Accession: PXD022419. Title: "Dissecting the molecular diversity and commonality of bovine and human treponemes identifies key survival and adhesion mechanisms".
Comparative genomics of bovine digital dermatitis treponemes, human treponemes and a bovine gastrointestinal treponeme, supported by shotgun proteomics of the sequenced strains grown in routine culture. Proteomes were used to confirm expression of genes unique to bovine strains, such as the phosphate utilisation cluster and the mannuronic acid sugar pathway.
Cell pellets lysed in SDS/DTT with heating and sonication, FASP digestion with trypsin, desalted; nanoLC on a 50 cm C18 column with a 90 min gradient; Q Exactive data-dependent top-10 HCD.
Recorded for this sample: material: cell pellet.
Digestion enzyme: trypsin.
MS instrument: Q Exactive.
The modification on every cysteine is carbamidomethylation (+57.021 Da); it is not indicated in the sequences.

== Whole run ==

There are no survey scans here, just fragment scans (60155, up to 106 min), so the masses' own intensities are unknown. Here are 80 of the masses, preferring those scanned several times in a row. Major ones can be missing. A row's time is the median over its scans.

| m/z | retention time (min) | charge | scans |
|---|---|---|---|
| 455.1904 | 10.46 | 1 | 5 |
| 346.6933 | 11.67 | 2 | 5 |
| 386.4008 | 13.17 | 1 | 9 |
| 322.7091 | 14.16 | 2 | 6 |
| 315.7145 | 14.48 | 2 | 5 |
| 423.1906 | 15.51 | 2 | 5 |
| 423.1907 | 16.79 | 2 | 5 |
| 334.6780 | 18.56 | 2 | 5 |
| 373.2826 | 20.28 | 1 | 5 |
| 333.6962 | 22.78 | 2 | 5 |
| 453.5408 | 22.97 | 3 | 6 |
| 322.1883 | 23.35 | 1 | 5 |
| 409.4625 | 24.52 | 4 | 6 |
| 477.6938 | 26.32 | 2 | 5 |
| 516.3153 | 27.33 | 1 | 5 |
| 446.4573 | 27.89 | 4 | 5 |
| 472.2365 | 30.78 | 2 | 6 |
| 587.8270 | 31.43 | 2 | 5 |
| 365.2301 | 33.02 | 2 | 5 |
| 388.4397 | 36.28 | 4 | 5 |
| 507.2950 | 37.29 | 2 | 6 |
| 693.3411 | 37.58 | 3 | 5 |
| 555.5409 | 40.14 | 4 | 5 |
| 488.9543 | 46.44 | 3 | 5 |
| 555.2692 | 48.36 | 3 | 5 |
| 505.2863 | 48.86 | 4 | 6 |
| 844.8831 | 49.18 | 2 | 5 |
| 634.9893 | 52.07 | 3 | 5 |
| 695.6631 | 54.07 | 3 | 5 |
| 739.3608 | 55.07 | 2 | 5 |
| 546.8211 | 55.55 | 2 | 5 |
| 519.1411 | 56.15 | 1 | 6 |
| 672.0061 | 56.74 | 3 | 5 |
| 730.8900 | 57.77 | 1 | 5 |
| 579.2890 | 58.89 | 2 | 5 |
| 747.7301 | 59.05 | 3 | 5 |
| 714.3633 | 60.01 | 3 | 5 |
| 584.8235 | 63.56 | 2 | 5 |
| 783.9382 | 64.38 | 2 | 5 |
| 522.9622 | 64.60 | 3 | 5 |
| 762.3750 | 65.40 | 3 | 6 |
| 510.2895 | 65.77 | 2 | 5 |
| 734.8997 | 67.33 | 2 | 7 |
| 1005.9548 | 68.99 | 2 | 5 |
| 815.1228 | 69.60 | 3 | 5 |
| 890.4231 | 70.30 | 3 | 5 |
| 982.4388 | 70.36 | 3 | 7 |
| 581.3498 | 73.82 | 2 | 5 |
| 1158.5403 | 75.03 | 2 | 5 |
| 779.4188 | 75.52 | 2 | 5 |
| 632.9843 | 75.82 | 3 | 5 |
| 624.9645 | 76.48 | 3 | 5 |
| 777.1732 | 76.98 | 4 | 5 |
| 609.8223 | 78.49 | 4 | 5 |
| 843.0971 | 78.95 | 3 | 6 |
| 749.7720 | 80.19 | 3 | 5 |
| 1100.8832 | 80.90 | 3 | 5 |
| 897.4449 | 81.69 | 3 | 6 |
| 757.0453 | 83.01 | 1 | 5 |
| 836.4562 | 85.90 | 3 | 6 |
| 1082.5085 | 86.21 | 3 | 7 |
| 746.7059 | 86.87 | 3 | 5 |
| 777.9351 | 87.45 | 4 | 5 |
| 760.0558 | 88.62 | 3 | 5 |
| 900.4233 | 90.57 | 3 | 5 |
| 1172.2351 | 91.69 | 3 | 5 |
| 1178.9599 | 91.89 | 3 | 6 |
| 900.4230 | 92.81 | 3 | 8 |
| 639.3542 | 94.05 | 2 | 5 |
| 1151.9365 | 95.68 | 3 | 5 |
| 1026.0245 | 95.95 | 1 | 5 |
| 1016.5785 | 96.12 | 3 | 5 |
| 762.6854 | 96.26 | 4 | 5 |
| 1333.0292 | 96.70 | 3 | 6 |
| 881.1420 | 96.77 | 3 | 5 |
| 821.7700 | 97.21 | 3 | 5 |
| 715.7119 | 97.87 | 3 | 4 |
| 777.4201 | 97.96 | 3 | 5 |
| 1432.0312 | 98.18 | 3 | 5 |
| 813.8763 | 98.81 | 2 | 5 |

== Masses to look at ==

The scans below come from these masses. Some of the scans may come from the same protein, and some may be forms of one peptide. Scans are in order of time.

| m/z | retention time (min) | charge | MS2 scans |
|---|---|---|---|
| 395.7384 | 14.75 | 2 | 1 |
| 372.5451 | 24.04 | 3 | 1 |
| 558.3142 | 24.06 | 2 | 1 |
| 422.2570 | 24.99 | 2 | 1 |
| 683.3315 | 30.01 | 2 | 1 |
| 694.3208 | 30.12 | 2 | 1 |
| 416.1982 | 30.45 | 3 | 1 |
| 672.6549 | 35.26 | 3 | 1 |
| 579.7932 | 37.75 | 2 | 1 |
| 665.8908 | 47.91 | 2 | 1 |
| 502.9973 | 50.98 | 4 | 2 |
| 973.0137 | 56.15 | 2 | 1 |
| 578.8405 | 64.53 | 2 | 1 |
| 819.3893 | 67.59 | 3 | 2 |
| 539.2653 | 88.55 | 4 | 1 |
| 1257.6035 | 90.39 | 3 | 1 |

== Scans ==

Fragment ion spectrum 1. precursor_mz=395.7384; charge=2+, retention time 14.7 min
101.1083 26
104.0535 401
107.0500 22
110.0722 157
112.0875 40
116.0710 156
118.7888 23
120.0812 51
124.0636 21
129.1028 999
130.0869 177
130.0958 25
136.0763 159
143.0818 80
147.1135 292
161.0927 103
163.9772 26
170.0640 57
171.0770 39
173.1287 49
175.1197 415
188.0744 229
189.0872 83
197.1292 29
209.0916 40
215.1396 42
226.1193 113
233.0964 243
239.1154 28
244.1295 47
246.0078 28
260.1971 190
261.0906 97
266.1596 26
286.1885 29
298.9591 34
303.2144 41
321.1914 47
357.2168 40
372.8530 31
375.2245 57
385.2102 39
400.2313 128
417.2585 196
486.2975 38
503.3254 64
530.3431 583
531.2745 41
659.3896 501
Annotation:
147.1135	y1 +K
260.1971	y2 +L
375.2245	y3 +D
503.3254	y4 +K
189.0872	b2 +ST
531.2745	b5 +VKD
129.1028	y1-H2O
130.0869	y1-NH3
357.2168	y3-H2O
486.2975	y4-NH3
171.0770	b2-H2O
161.0927	a2
101.1083	Imm-K
Leading candidate: STVKDLK [fair, 80%]

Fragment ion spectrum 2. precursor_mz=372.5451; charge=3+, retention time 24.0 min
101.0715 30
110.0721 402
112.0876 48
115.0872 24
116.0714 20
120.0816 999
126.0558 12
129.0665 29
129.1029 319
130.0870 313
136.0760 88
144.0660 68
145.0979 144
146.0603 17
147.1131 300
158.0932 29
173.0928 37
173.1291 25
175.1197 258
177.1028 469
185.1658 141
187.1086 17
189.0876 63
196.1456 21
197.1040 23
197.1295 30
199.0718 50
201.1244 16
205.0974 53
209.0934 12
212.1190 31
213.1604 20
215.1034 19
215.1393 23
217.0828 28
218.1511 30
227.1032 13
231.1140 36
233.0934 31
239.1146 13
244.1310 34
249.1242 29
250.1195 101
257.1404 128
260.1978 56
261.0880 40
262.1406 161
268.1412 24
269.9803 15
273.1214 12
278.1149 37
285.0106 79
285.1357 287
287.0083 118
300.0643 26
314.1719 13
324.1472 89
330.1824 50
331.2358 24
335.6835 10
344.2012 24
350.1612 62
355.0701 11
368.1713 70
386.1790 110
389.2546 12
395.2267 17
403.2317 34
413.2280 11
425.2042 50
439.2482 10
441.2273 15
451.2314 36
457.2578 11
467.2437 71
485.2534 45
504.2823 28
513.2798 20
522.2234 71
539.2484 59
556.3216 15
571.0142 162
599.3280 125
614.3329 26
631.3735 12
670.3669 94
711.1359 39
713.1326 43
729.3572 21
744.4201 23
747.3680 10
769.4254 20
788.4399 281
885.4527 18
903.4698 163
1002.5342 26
Annotation:
175.1197	y1 +R
403.2317	y3 +ID
344.2012	y6++ +AGR
788.4399	y7 +T
903.4698	y8 +D
1002.5342	y9 +V
213.1604	b2 +LV
158.0932	y1-NH3
273.1214	y2-NH3
599.3280	y5-NH3
670.3669	y6-NH3
335.6835	y6-NH3++
885.4527	y8-H2O
185.1658	a2
112.0876	Imm-R-NH3
Leading candidate: LVDTAGRIDR [firm, 99%]

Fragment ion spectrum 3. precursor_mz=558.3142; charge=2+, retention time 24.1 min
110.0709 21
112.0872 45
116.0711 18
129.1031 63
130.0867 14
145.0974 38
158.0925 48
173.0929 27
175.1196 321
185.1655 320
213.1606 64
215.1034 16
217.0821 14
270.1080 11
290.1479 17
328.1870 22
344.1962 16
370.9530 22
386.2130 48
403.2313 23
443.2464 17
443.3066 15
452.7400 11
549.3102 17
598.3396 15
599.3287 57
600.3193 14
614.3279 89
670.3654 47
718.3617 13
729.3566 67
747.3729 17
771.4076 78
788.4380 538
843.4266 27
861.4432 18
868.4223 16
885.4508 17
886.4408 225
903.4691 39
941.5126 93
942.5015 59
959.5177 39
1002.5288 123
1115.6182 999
Same neutral mass as scan 2, in a different charge state and at about the same time. Shared peaks include that scan's b2, y1, y3, y6++, y7, y8 and y9.
Annotation:
175.1196	y1 +R
290.1479	y2 +D
403.2313	y3 +I
344.1962	y6++ +AGR
788.4380	y7 +T
903.4691	y8 +D
1002.5288	y9 +V
213.1606	b2 +LV
328.1870	b3 +D
941.5126	b9
158.0925	y1-NH3
598.3396	y5-H2O
599.3287	y5-NH3
670.3654	y6-NH3
771.4076	y7-NH3
386.2130	y7-NH3++
885.4508	y8-H2O
886.4408	y8-NH3
185.1655	a2
549.3102	precursor-H2O++
1115.6182	precursor
145.0974	int TA-CO
173.0929	int TA
215.1034	int VD
217.0821	int DT
112.0872	Imm-R-NH3
Leading candidate: LVDTAGRIDR [firm, 99%]

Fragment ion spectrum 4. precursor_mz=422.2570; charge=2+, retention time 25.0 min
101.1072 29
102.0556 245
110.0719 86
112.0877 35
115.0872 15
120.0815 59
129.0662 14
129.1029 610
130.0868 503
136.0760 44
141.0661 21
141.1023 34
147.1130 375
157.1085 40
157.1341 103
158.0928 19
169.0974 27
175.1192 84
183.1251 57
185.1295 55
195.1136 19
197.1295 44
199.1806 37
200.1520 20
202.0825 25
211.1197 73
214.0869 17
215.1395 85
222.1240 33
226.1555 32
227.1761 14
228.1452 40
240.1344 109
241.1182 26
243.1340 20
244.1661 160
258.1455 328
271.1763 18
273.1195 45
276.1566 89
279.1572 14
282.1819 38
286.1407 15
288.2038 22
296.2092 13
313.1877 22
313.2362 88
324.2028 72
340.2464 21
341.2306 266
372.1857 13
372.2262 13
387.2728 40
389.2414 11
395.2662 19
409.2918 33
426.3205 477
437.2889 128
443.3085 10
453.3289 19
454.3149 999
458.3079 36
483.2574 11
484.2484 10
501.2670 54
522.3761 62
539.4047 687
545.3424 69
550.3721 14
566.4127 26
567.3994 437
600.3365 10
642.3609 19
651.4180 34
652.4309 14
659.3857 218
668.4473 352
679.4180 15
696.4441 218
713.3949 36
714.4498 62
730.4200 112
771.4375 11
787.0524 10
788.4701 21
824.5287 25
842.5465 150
Annotation:
175.1192	y1 +R
288.2038	y2 +I
387.2728	y3 +V
458.3079	y4 +A
545.3424	y5 +S
659.3857	y6 +N
730.4200	y7 +A
185.1295	b2 +LA
157.1085	y1-H2O
158.0928	y1-NH3
642.3609	y6-NH3
713.3949	y7-NH3
157.1341	a2
271.1763	a3
112.0877	Imm-R-NH3
Leading candidate: LANSAVIR [good, 90%]
Probably co-isolated: RALLIEK (2+), giving y1 147.1130, b2 228.1452, y2 276.1566, b3 341.2306, y3 389.2414, b4 454.3149, b5 567.3994, b6 696.4441

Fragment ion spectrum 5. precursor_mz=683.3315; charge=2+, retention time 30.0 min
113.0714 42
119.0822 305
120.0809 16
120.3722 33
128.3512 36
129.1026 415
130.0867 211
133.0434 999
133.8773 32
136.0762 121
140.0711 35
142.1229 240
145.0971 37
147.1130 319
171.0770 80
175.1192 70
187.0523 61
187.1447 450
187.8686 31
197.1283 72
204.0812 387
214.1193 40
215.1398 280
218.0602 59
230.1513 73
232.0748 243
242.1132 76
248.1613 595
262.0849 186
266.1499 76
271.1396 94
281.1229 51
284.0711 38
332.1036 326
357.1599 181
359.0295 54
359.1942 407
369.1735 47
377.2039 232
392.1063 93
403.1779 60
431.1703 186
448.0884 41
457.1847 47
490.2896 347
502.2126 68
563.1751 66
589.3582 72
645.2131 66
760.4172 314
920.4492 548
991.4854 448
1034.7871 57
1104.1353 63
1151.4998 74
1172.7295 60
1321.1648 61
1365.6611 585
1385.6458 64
Annotation:
147.1130	y1 +K
248.1613	y2 +T
377.2039	y3 +E
490.2896	y4 +I
589.3582	y5 +V
760.4172	y7 +GN
920.4492	y8 +C
991.4854	y9 +A
1151.4998	y10 +C
215.1398	b2 +IT
129.1026	y1-H2O
130.0867	y1-NH3
230.1513	y2-H2O
359.1942	y3-H2O
197.1283	b2-H2O
357.1599	b3-H2O
187.1447	a2
1365.6611	precursor
204.0812	int CA-CO
214.1193	int NV
218.0602	int CG
232.0748	int CA
262.0849	int TC
271.1396	int GNV
332.1036	int CGN
392.1063	int CAC
431.1703	int CGNV
133.0434	Imm-C(cam)
Leading candidate: ITCACGNVIETK [firm, 99%]

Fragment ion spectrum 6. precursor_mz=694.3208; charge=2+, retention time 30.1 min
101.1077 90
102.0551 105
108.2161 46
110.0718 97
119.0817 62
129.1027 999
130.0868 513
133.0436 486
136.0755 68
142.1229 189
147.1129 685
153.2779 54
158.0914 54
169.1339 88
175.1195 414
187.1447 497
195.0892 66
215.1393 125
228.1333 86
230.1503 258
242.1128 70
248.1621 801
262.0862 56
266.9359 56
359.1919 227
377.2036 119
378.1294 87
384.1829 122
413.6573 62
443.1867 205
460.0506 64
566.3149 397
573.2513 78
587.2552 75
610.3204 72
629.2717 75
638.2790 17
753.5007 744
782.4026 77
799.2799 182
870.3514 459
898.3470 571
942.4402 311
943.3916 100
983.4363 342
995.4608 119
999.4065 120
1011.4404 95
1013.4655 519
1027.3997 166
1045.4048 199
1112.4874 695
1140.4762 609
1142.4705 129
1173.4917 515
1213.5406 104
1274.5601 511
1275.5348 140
Annotation: none
Leading candidate: unidentified

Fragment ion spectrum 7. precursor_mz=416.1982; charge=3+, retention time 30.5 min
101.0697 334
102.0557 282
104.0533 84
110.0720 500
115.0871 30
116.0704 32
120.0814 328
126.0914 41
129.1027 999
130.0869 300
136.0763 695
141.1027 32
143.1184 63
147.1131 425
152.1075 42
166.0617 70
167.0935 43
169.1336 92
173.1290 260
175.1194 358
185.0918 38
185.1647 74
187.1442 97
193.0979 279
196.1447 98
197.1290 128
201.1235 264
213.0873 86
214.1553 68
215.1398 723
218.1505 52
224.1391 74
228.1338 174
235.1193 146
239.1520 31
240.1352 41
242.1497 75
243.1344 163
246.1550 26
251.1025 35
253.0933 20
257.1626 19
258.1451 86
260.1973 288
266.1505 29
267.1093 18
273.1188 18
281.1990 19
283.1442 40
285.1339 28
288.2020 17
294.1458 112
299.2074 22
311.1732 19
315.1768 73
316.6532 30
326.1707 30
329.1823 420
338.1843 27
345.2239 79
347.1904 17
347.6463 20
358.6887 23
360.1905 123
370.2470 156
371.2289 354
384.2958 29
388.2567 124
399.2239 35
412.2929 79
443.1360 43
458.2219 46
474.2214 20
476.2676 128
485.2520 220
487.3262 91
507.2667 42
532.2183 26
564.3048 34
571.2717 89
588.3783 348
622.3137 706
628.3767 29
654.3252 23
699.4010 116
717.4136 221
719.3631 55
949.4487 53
Annotation: none
Leading candidate: unassigned

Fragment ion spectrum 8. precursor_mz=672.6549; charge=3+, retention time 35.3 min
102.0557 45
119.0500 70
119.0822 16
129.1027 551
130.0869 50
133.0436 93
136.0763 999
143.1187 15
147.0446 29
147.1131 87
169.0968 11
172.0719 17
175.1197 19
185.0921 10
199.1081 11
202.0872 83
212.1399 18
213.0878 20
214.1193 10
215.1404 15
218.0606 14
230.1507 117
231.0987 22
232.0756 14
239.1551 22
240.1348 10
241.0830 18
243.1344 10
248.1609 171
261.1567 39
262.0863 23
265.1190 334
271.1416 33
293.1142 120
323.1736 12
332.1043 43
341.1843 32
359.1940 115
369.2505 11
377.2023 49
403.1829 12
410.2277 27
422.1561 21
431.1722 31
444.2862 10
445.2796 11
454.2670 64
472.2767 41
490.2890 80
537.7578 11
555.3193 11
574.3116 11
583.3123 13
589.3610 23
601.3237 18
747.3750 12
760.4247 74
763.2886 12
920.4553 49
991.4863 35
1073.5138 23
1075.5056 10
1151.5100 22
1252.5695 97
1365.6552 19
Against scan 5, the neutral mass is about 650.29 Da heavier. Recurring here: scan 5's y2, y3, y4, y5, y7, y8, y9 and y10.
Annotation:
147.1131	y1 +K
248.1609	y2 +T
377.2023	y3 +E
490.2890	y4 +I
589.3610	y5 +V
760.4247	y7 +GN
920.4553	y8 +C
991.4863	y9 +A
1151.5100	y10 +C
1252.5695	y11 +T
1365.6552	y12 +I
747.3750	y13++ +K
293.1142	b2 +YE
422.1561	b3 +E
129.1027	y1-H2O
130.0869	y1-NH3
230.1507	y2-H2O
359.1940	y3-H2O
472.2767	y4-H2O
265.1190	a2
172.0719	int GN
213.0878	int ET-H2O
214.1193	int NV
215.1404	int IT
218.0606	int CG
231.0987	int ET
232.0756	int CA
243.1344	int IE
262.0863	int TC
271.1416	int GNV
332.1043	int CGN
431.1722	int CGNV
444.2862	int TKIT
102.0557	Imm-E
133.0436	Imm-C(cam)
136.0763	Imm-Y
Leading candidate: YEETKITCACGNVIETK [firm, 99%]

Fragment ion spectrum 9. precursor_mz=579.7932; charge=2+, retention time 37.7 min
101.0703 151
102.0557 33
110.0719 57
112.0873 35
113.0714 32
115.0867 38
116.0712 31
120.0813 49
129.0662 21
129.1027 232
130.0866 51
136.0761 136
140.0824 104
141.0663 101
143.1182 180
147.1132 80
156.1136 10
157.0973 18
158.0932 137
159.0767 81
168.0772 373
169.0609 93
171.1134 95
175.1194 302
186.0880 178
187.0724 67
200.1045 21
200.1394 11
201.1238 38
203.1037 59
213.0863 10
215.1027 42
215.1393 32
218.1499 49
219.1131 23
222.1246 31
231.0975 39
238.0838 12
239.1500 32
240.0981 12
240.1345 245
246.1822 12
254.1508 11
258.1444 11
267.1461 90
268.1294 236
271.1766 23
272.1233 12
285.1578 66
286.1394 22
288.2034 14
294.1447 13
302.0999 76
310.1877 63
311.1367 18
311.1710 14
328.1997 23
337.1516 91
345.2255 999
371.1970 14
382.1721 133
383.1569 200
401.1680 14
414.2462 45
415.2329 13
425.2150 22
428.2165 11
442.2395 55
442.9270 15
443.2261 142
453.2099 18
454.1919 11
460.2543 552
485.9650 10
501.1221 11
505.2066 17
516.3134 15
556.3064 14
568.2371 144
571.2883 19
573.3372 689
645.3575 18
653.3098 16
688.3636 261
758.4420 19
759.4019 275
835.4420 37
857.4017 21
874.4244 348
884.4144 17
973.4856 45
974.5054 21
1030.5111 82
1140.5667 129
Annotation:
175.1194	y1 +R
288.2034	y2 +L
516.3134	y4 +DL
171.1134	b2 +AV
286.1394	b3 +D
401.1680	b4 +D
158.0932	y1-NH3
271.1766	y2-NH3
371.1970	y6-NH3++
428.2165	y7-H2O++
268.1294	b3-H2O
383.1569	b4-H2O
143.1182	a2
258.1444	a3
101.0703	Imm-Q
112.0873	Imm-R-NH3
Leading candidate: AVDDNQDLLR [fair, 65%]

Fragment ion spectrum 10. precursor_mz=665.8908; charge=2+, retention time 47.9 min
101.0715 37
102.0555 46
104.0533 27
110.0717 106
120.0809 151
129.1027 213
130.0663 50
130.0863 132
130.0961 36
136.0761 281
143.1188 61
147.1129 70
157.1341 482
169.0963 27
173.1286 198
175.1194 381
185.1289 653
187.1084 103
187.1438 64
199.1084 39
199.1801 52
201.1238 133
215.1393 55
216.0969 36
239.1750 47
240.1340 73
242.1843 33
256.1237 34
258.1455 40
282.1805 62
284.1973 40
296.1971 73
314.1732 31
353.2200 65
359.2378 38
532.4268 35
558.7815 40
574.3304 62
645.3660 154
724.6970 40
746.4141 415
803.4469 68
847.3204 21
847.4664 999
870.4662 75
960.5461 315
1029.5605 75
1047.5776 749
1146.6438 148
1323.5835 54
Annotation:
175.1194	y1 +R
359.2378	y3 +AL
574.3304	y5 +NT
645.3660	y6 +A
746.4141	y7 +T
847.4664	y8 +T
960.5461	y9 +L
1047.5776	y10 +S
1146.6438	y11 +V
185.1289	b2 +LA
284.1973	b3 +V
1029.5605	y10-H2O
353.2200	b4-H2O
157.1341	a2
169.0963	int VS-H2O
173.1286	int SL-CO
187.1084	int VS
187.1438	int LT-CO
201.1238	int SL
215.1393	int LT
216.0969	int NT
240.1340	int AVS-H2O
258.1455	int AVS
Leading candidate: LAVSLTTANTALR [firm, 99%]

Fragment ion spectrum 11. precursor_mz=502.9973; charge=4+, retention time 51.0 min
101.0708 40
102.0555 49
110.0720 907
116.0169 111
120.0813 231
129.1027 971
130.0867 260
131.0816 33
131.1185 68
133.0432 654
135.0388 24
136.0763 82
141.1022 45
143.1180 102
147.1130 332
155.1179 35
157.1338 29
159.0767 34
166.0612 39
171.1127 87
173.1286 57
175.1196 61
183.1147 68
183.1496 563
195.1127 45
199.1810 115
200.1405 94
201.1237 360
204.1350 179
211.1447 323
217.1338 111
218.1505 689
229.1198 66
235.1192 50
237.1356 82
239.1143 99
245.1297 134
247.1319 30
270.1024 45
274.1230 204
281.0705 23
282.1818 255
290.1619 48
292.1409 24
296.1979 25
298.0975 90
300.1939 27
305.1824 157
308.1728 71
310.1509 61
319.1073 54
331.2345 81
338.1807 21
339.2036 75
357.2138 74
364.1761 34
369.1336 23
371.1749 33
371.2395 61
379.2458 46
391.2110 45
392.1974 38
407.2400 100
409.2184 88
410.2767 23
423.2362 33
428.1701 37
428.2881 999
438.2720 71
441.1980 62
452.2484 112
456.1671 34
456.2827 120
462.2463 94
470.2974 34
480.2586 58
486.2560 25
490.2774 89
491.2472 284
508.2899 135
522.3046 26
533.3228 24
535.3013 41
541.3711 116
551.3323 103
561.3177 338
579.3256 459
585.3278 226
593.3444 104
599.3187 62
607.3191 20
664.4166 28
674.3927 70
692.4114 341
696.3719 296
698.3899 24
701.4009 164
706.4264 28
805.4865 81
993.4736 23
Annotation:
147.1130	y1 +K
204.1350	y2 +G
305.1824	y3 +T
452.2484	y4 +F
599.3187	y5 +F
696.3719	y6 +P
993.4736	y8 +CH
229.1198	b2 +DL
357.2138	b3 +K
456.2827	b4 +V
585.3278	b5 +E
129.1027	y1-H2O
130.0867	y1-NH3
339.2036	b3-H2O
438.2720	b4-H2O
201.1237	a2
319.1073	int CSA
369.1336	int ACH
392.1974	int PFF
456.1671	int SACH
470.2974	int LKVE
102.0555	Imm-E
110.0720	Imm-H
120.0813	Imm-F
133.0432	Imm-C(cam)
Leading candidate: DLKVEICSACHPFFTGK [fair, 75%] / DIKVEICSACHPFFTGK [speculative, 25%]
Probably co-isolated: VAVHTAILCIPIAK (3+), giving b2 171.1127, y2 218.1505, y3 331.2345, b4 407.2400, y4 428.2881, b5 508.2899, y5 541.3711, b6 579.3256, b7 692.4114, y6 701.4009

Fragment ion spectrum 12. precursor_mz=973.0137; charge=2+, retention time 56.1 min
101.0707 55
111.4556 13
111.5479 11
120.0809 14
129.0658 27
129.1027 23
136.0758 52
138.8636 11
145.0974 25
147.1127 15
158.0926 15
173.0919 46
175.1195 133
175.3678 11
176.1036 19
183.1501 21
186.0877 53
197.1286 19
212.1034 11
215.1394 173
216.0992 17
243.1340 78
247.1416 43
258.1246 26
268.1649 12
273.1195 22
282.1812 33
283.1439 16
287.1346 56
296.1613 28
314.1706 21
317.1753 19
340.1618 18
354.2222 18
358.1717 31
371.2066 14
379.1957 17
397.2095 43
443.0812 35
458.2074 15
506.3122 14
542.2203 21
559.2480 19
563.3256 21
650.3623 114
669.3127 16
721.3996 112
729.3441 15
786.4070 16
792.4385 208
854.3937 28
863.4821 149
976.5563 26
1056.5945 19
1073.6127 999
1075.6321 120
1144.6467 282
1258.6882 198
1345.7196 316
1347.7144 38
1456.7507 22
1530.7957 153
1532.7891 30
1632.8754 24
Annotation:
175.1195	y1 +R
506.3122	y4 +AFI
563.3256	y5 +G
650.3623	y6 +S
721.3996	y7 +A
792.4385	y8 +A
863.4821	y9 +A
976.5563	y10 +L
1073.6127	y11 +P
1144.6467	y12 +A
1258.6882	y13 +N
1345.7196	y14 +S
1530.7957	y16 +GQ
243.1340	b2 +EI
314.1706	b3 +A
158.0926	y1-NH3
1056.5945	y11-NH3
1456.7507	y15-NH3
296.1613	b3-H2O
397.2095	b4-H2O
669.3127	b7-H2O
854.3937	b9-H2O
215.1394	a2
129.0658	int GA
145.0974	int AT-CO
173.0919	int AT
186.0877	int GQ
216.0992	int QS
273.1195	int GQS
282.1812	int APL
287.1346	int TGQ
358.1717	int ATGQ
101.0707	Imm-Q
120.0809	Imm-F
Leading candidate: EIATGQSNAPLAAASGAFIR [firm, 99%]

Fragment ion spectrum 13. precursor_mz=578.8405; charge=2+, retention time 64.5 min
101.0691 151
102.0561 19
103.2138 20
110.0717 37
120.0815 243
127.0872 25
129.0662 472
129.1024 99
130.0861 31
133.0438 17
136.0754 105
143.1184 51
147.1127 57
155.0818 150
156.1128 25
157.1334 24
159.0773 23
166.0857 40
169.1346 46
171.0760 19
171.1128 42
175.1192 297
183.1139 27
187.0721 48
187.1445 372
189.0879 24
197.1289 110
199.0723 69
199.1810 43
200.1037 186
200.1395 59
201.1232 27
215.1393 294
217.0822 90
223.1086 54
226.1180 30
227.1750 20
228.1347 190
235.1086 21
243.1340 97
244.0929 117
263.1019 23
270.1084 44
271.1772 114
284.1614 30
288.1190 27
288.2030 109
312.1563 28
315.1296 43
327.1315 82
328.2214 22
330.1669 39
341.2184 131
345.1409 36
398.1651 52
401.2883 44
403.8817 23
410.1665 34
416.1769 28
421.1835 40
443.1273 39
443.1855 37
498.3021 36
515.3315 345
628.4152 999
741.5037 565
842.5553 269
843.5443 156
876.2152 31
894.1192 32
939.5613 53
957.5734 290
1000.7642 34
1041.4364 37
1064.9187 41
Annotation:
175.1192	y1 +R
288.2030	y2 +L
401.2883	y3 +I
515.3315	y4 +N
628.4152	y5 +L
741.5037	y6 +I
842.5553	y7 +T
957.5734	y8 +D
129.0662	b2 +AG
200.1037	b3 +A
315.1296	b4 +D
416.1769	b5 +T
271.1772	y2-NH3
498.3021	y4-NH3
939.5613	y8-H2O
398.1651	b5-H2O
101.0691	a2
159.0773	int AD-CO
187.0721	int AD
187.1445	int TI-CO
189.0879	int DT-CO
197.1289	int TI-H2O
199.0723	int DT-H2O
199.1810	int IL-CO
200.1395	int LN-CO
215.1393	int TI
217.0822	int DT
227.1750	int IL
228.1347	int LN
244.0929	int GAD
270.1084	int ADT-H2O
288.1190	int ADT
312.1563	int DTI-H2O
328.2214	int TIL
330.1669	int DTI
341.2184	int ILN
345.1409	int GADT
Leading candidate: AGADTILNILR [firm, 99%]

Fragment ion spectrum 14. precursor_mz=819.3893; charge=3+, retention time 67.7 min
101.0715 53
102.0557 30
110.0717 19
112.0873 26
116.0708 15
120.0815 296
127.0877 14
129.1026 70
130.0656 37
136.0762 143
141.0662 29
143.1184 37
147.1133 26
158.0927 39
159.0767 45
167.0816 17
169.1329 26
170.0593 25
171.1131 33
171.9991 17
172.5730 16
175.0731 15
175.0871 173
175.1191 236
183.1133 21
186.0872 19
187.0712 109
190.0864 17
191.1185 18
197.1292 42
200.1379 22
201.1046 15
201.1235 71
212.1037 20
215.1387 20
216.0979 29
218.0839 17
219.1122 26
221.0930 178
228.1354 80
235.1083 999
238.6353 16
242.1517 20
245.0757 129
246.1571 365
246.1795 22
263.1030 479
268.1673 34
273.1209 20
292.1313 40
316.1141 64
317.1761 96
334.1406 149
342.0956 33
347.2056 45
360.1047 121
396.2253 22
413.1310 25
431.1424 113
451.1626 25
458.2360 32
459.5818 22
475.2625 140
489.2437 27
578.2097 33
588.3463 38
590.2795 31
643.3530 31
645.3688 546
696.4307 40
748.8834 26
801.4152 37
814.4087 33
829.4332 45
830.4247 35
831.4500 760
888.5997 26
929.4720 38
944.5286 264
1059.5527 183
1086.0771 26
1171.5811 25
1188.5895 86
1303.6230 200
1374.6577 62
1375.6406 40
Annotation: none
Leading candidate: unidentified
Part of the spectrum fits: DFADEDIWGIQTAR (2+), giving y1 175.1191, y2 246.1571, b2 263.1030, b3 334.1406, y3 347.2056, y4 475.2625, b5 578.2097, y5 588.3463, y6 645.3688, y7 831.4500, y8 944.5286, y9 1059.5527, y11 1303.6230, y12 1374.6577

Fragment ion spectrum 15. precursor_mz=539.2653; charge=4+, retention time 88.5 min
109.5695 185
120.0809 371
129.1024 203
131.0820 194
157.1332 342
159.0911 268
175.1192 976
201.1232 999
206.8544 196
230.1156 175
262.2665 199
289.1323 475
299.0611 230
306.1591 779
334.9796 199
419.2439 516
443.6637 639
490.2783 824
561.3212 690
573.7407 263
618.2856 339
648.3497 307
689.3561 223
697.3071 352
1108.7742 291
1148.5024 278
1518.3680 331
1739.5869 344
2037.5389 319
Annotation: none
Leading candidate: unknown

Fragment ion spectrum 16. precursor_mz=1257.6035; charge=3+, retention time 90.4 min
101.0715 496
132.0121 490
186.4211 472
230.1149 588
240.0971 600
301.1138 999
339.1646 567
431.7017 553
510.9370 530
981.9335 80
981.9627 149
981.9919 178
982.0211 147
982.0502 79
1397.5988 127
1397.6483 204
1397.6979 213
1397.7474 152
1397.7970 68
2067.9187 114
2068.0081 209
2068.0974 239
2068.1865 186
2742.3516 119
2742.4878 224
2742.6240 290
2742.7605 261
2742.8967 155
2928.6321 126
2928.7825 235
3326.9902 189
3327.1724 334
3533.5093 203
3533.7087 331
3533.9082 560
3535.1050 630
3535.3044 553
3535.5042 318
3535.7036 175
Annotation: none
Leading candidate: no confident match

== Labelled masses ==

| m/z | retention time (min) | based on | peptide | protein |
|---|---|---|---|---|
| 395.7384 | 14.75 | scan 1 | STVKDLK (uncertain) | rpmE, if the peptide is right |
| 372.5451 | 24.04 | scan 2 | LVDTAGRIDR | rpmE |
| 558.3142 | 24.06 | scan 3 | LVDTAGRIDR | rpmE |
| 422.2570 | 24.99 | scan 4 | LANSAVIR | rlmN |
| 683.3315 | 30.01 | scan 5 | ITCACGNVIETK | rpmE |
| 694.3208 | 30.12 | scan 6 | no label | - |
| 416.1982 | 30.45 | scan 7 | no label | - |
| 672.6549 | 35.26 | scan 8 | YEETKITCACGNVIETK | rpmE |
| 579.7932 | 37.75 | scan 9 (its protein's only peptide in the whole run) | AVDDNQDLLR (uncertain) | Glutamine synthetase (A0A1H9HJY8), if the peptide is right (rests on one peptide) |
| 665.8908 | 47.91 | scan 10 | LAVSLTTANTALR | rlmN |
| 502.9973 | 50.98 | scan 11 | DLKVEICSACHPFFTGK (I or L uncertain) | rpmE |
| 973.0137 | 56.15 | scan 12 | EIATGQSNAPLAAASGAFIR | Uncharacterized protein (A0A0B7GQJ2) |
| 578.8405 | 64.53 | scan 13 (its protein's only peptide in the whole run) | AGADTILNILR | yhfS (rests on one peptide) |
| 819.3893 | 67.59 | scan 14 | no label | - |
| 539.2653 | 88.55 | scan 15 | no label | - |
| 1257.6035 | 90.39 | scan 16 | no label | - |

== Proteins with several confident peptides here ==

- Scans 2, 3, 5, 8 and 11: 4 peptides of Large ribosomal subunit protein bL31 (rpmE, A0A0B7H2N0, Treponema phagedenis). These scans cover residues 9-25, 30-46 and 49-58 of its 67 residues. Scan 1 may belong here too.
- Scans 4 and 10: 2 peptides of Probable dual-specificity RNA methyltransferase RlmN (rlmN, A0A0B7GXB7, Treponema phagedenis). These scans cover residues 66-73 and 220-232 of its 356 residues.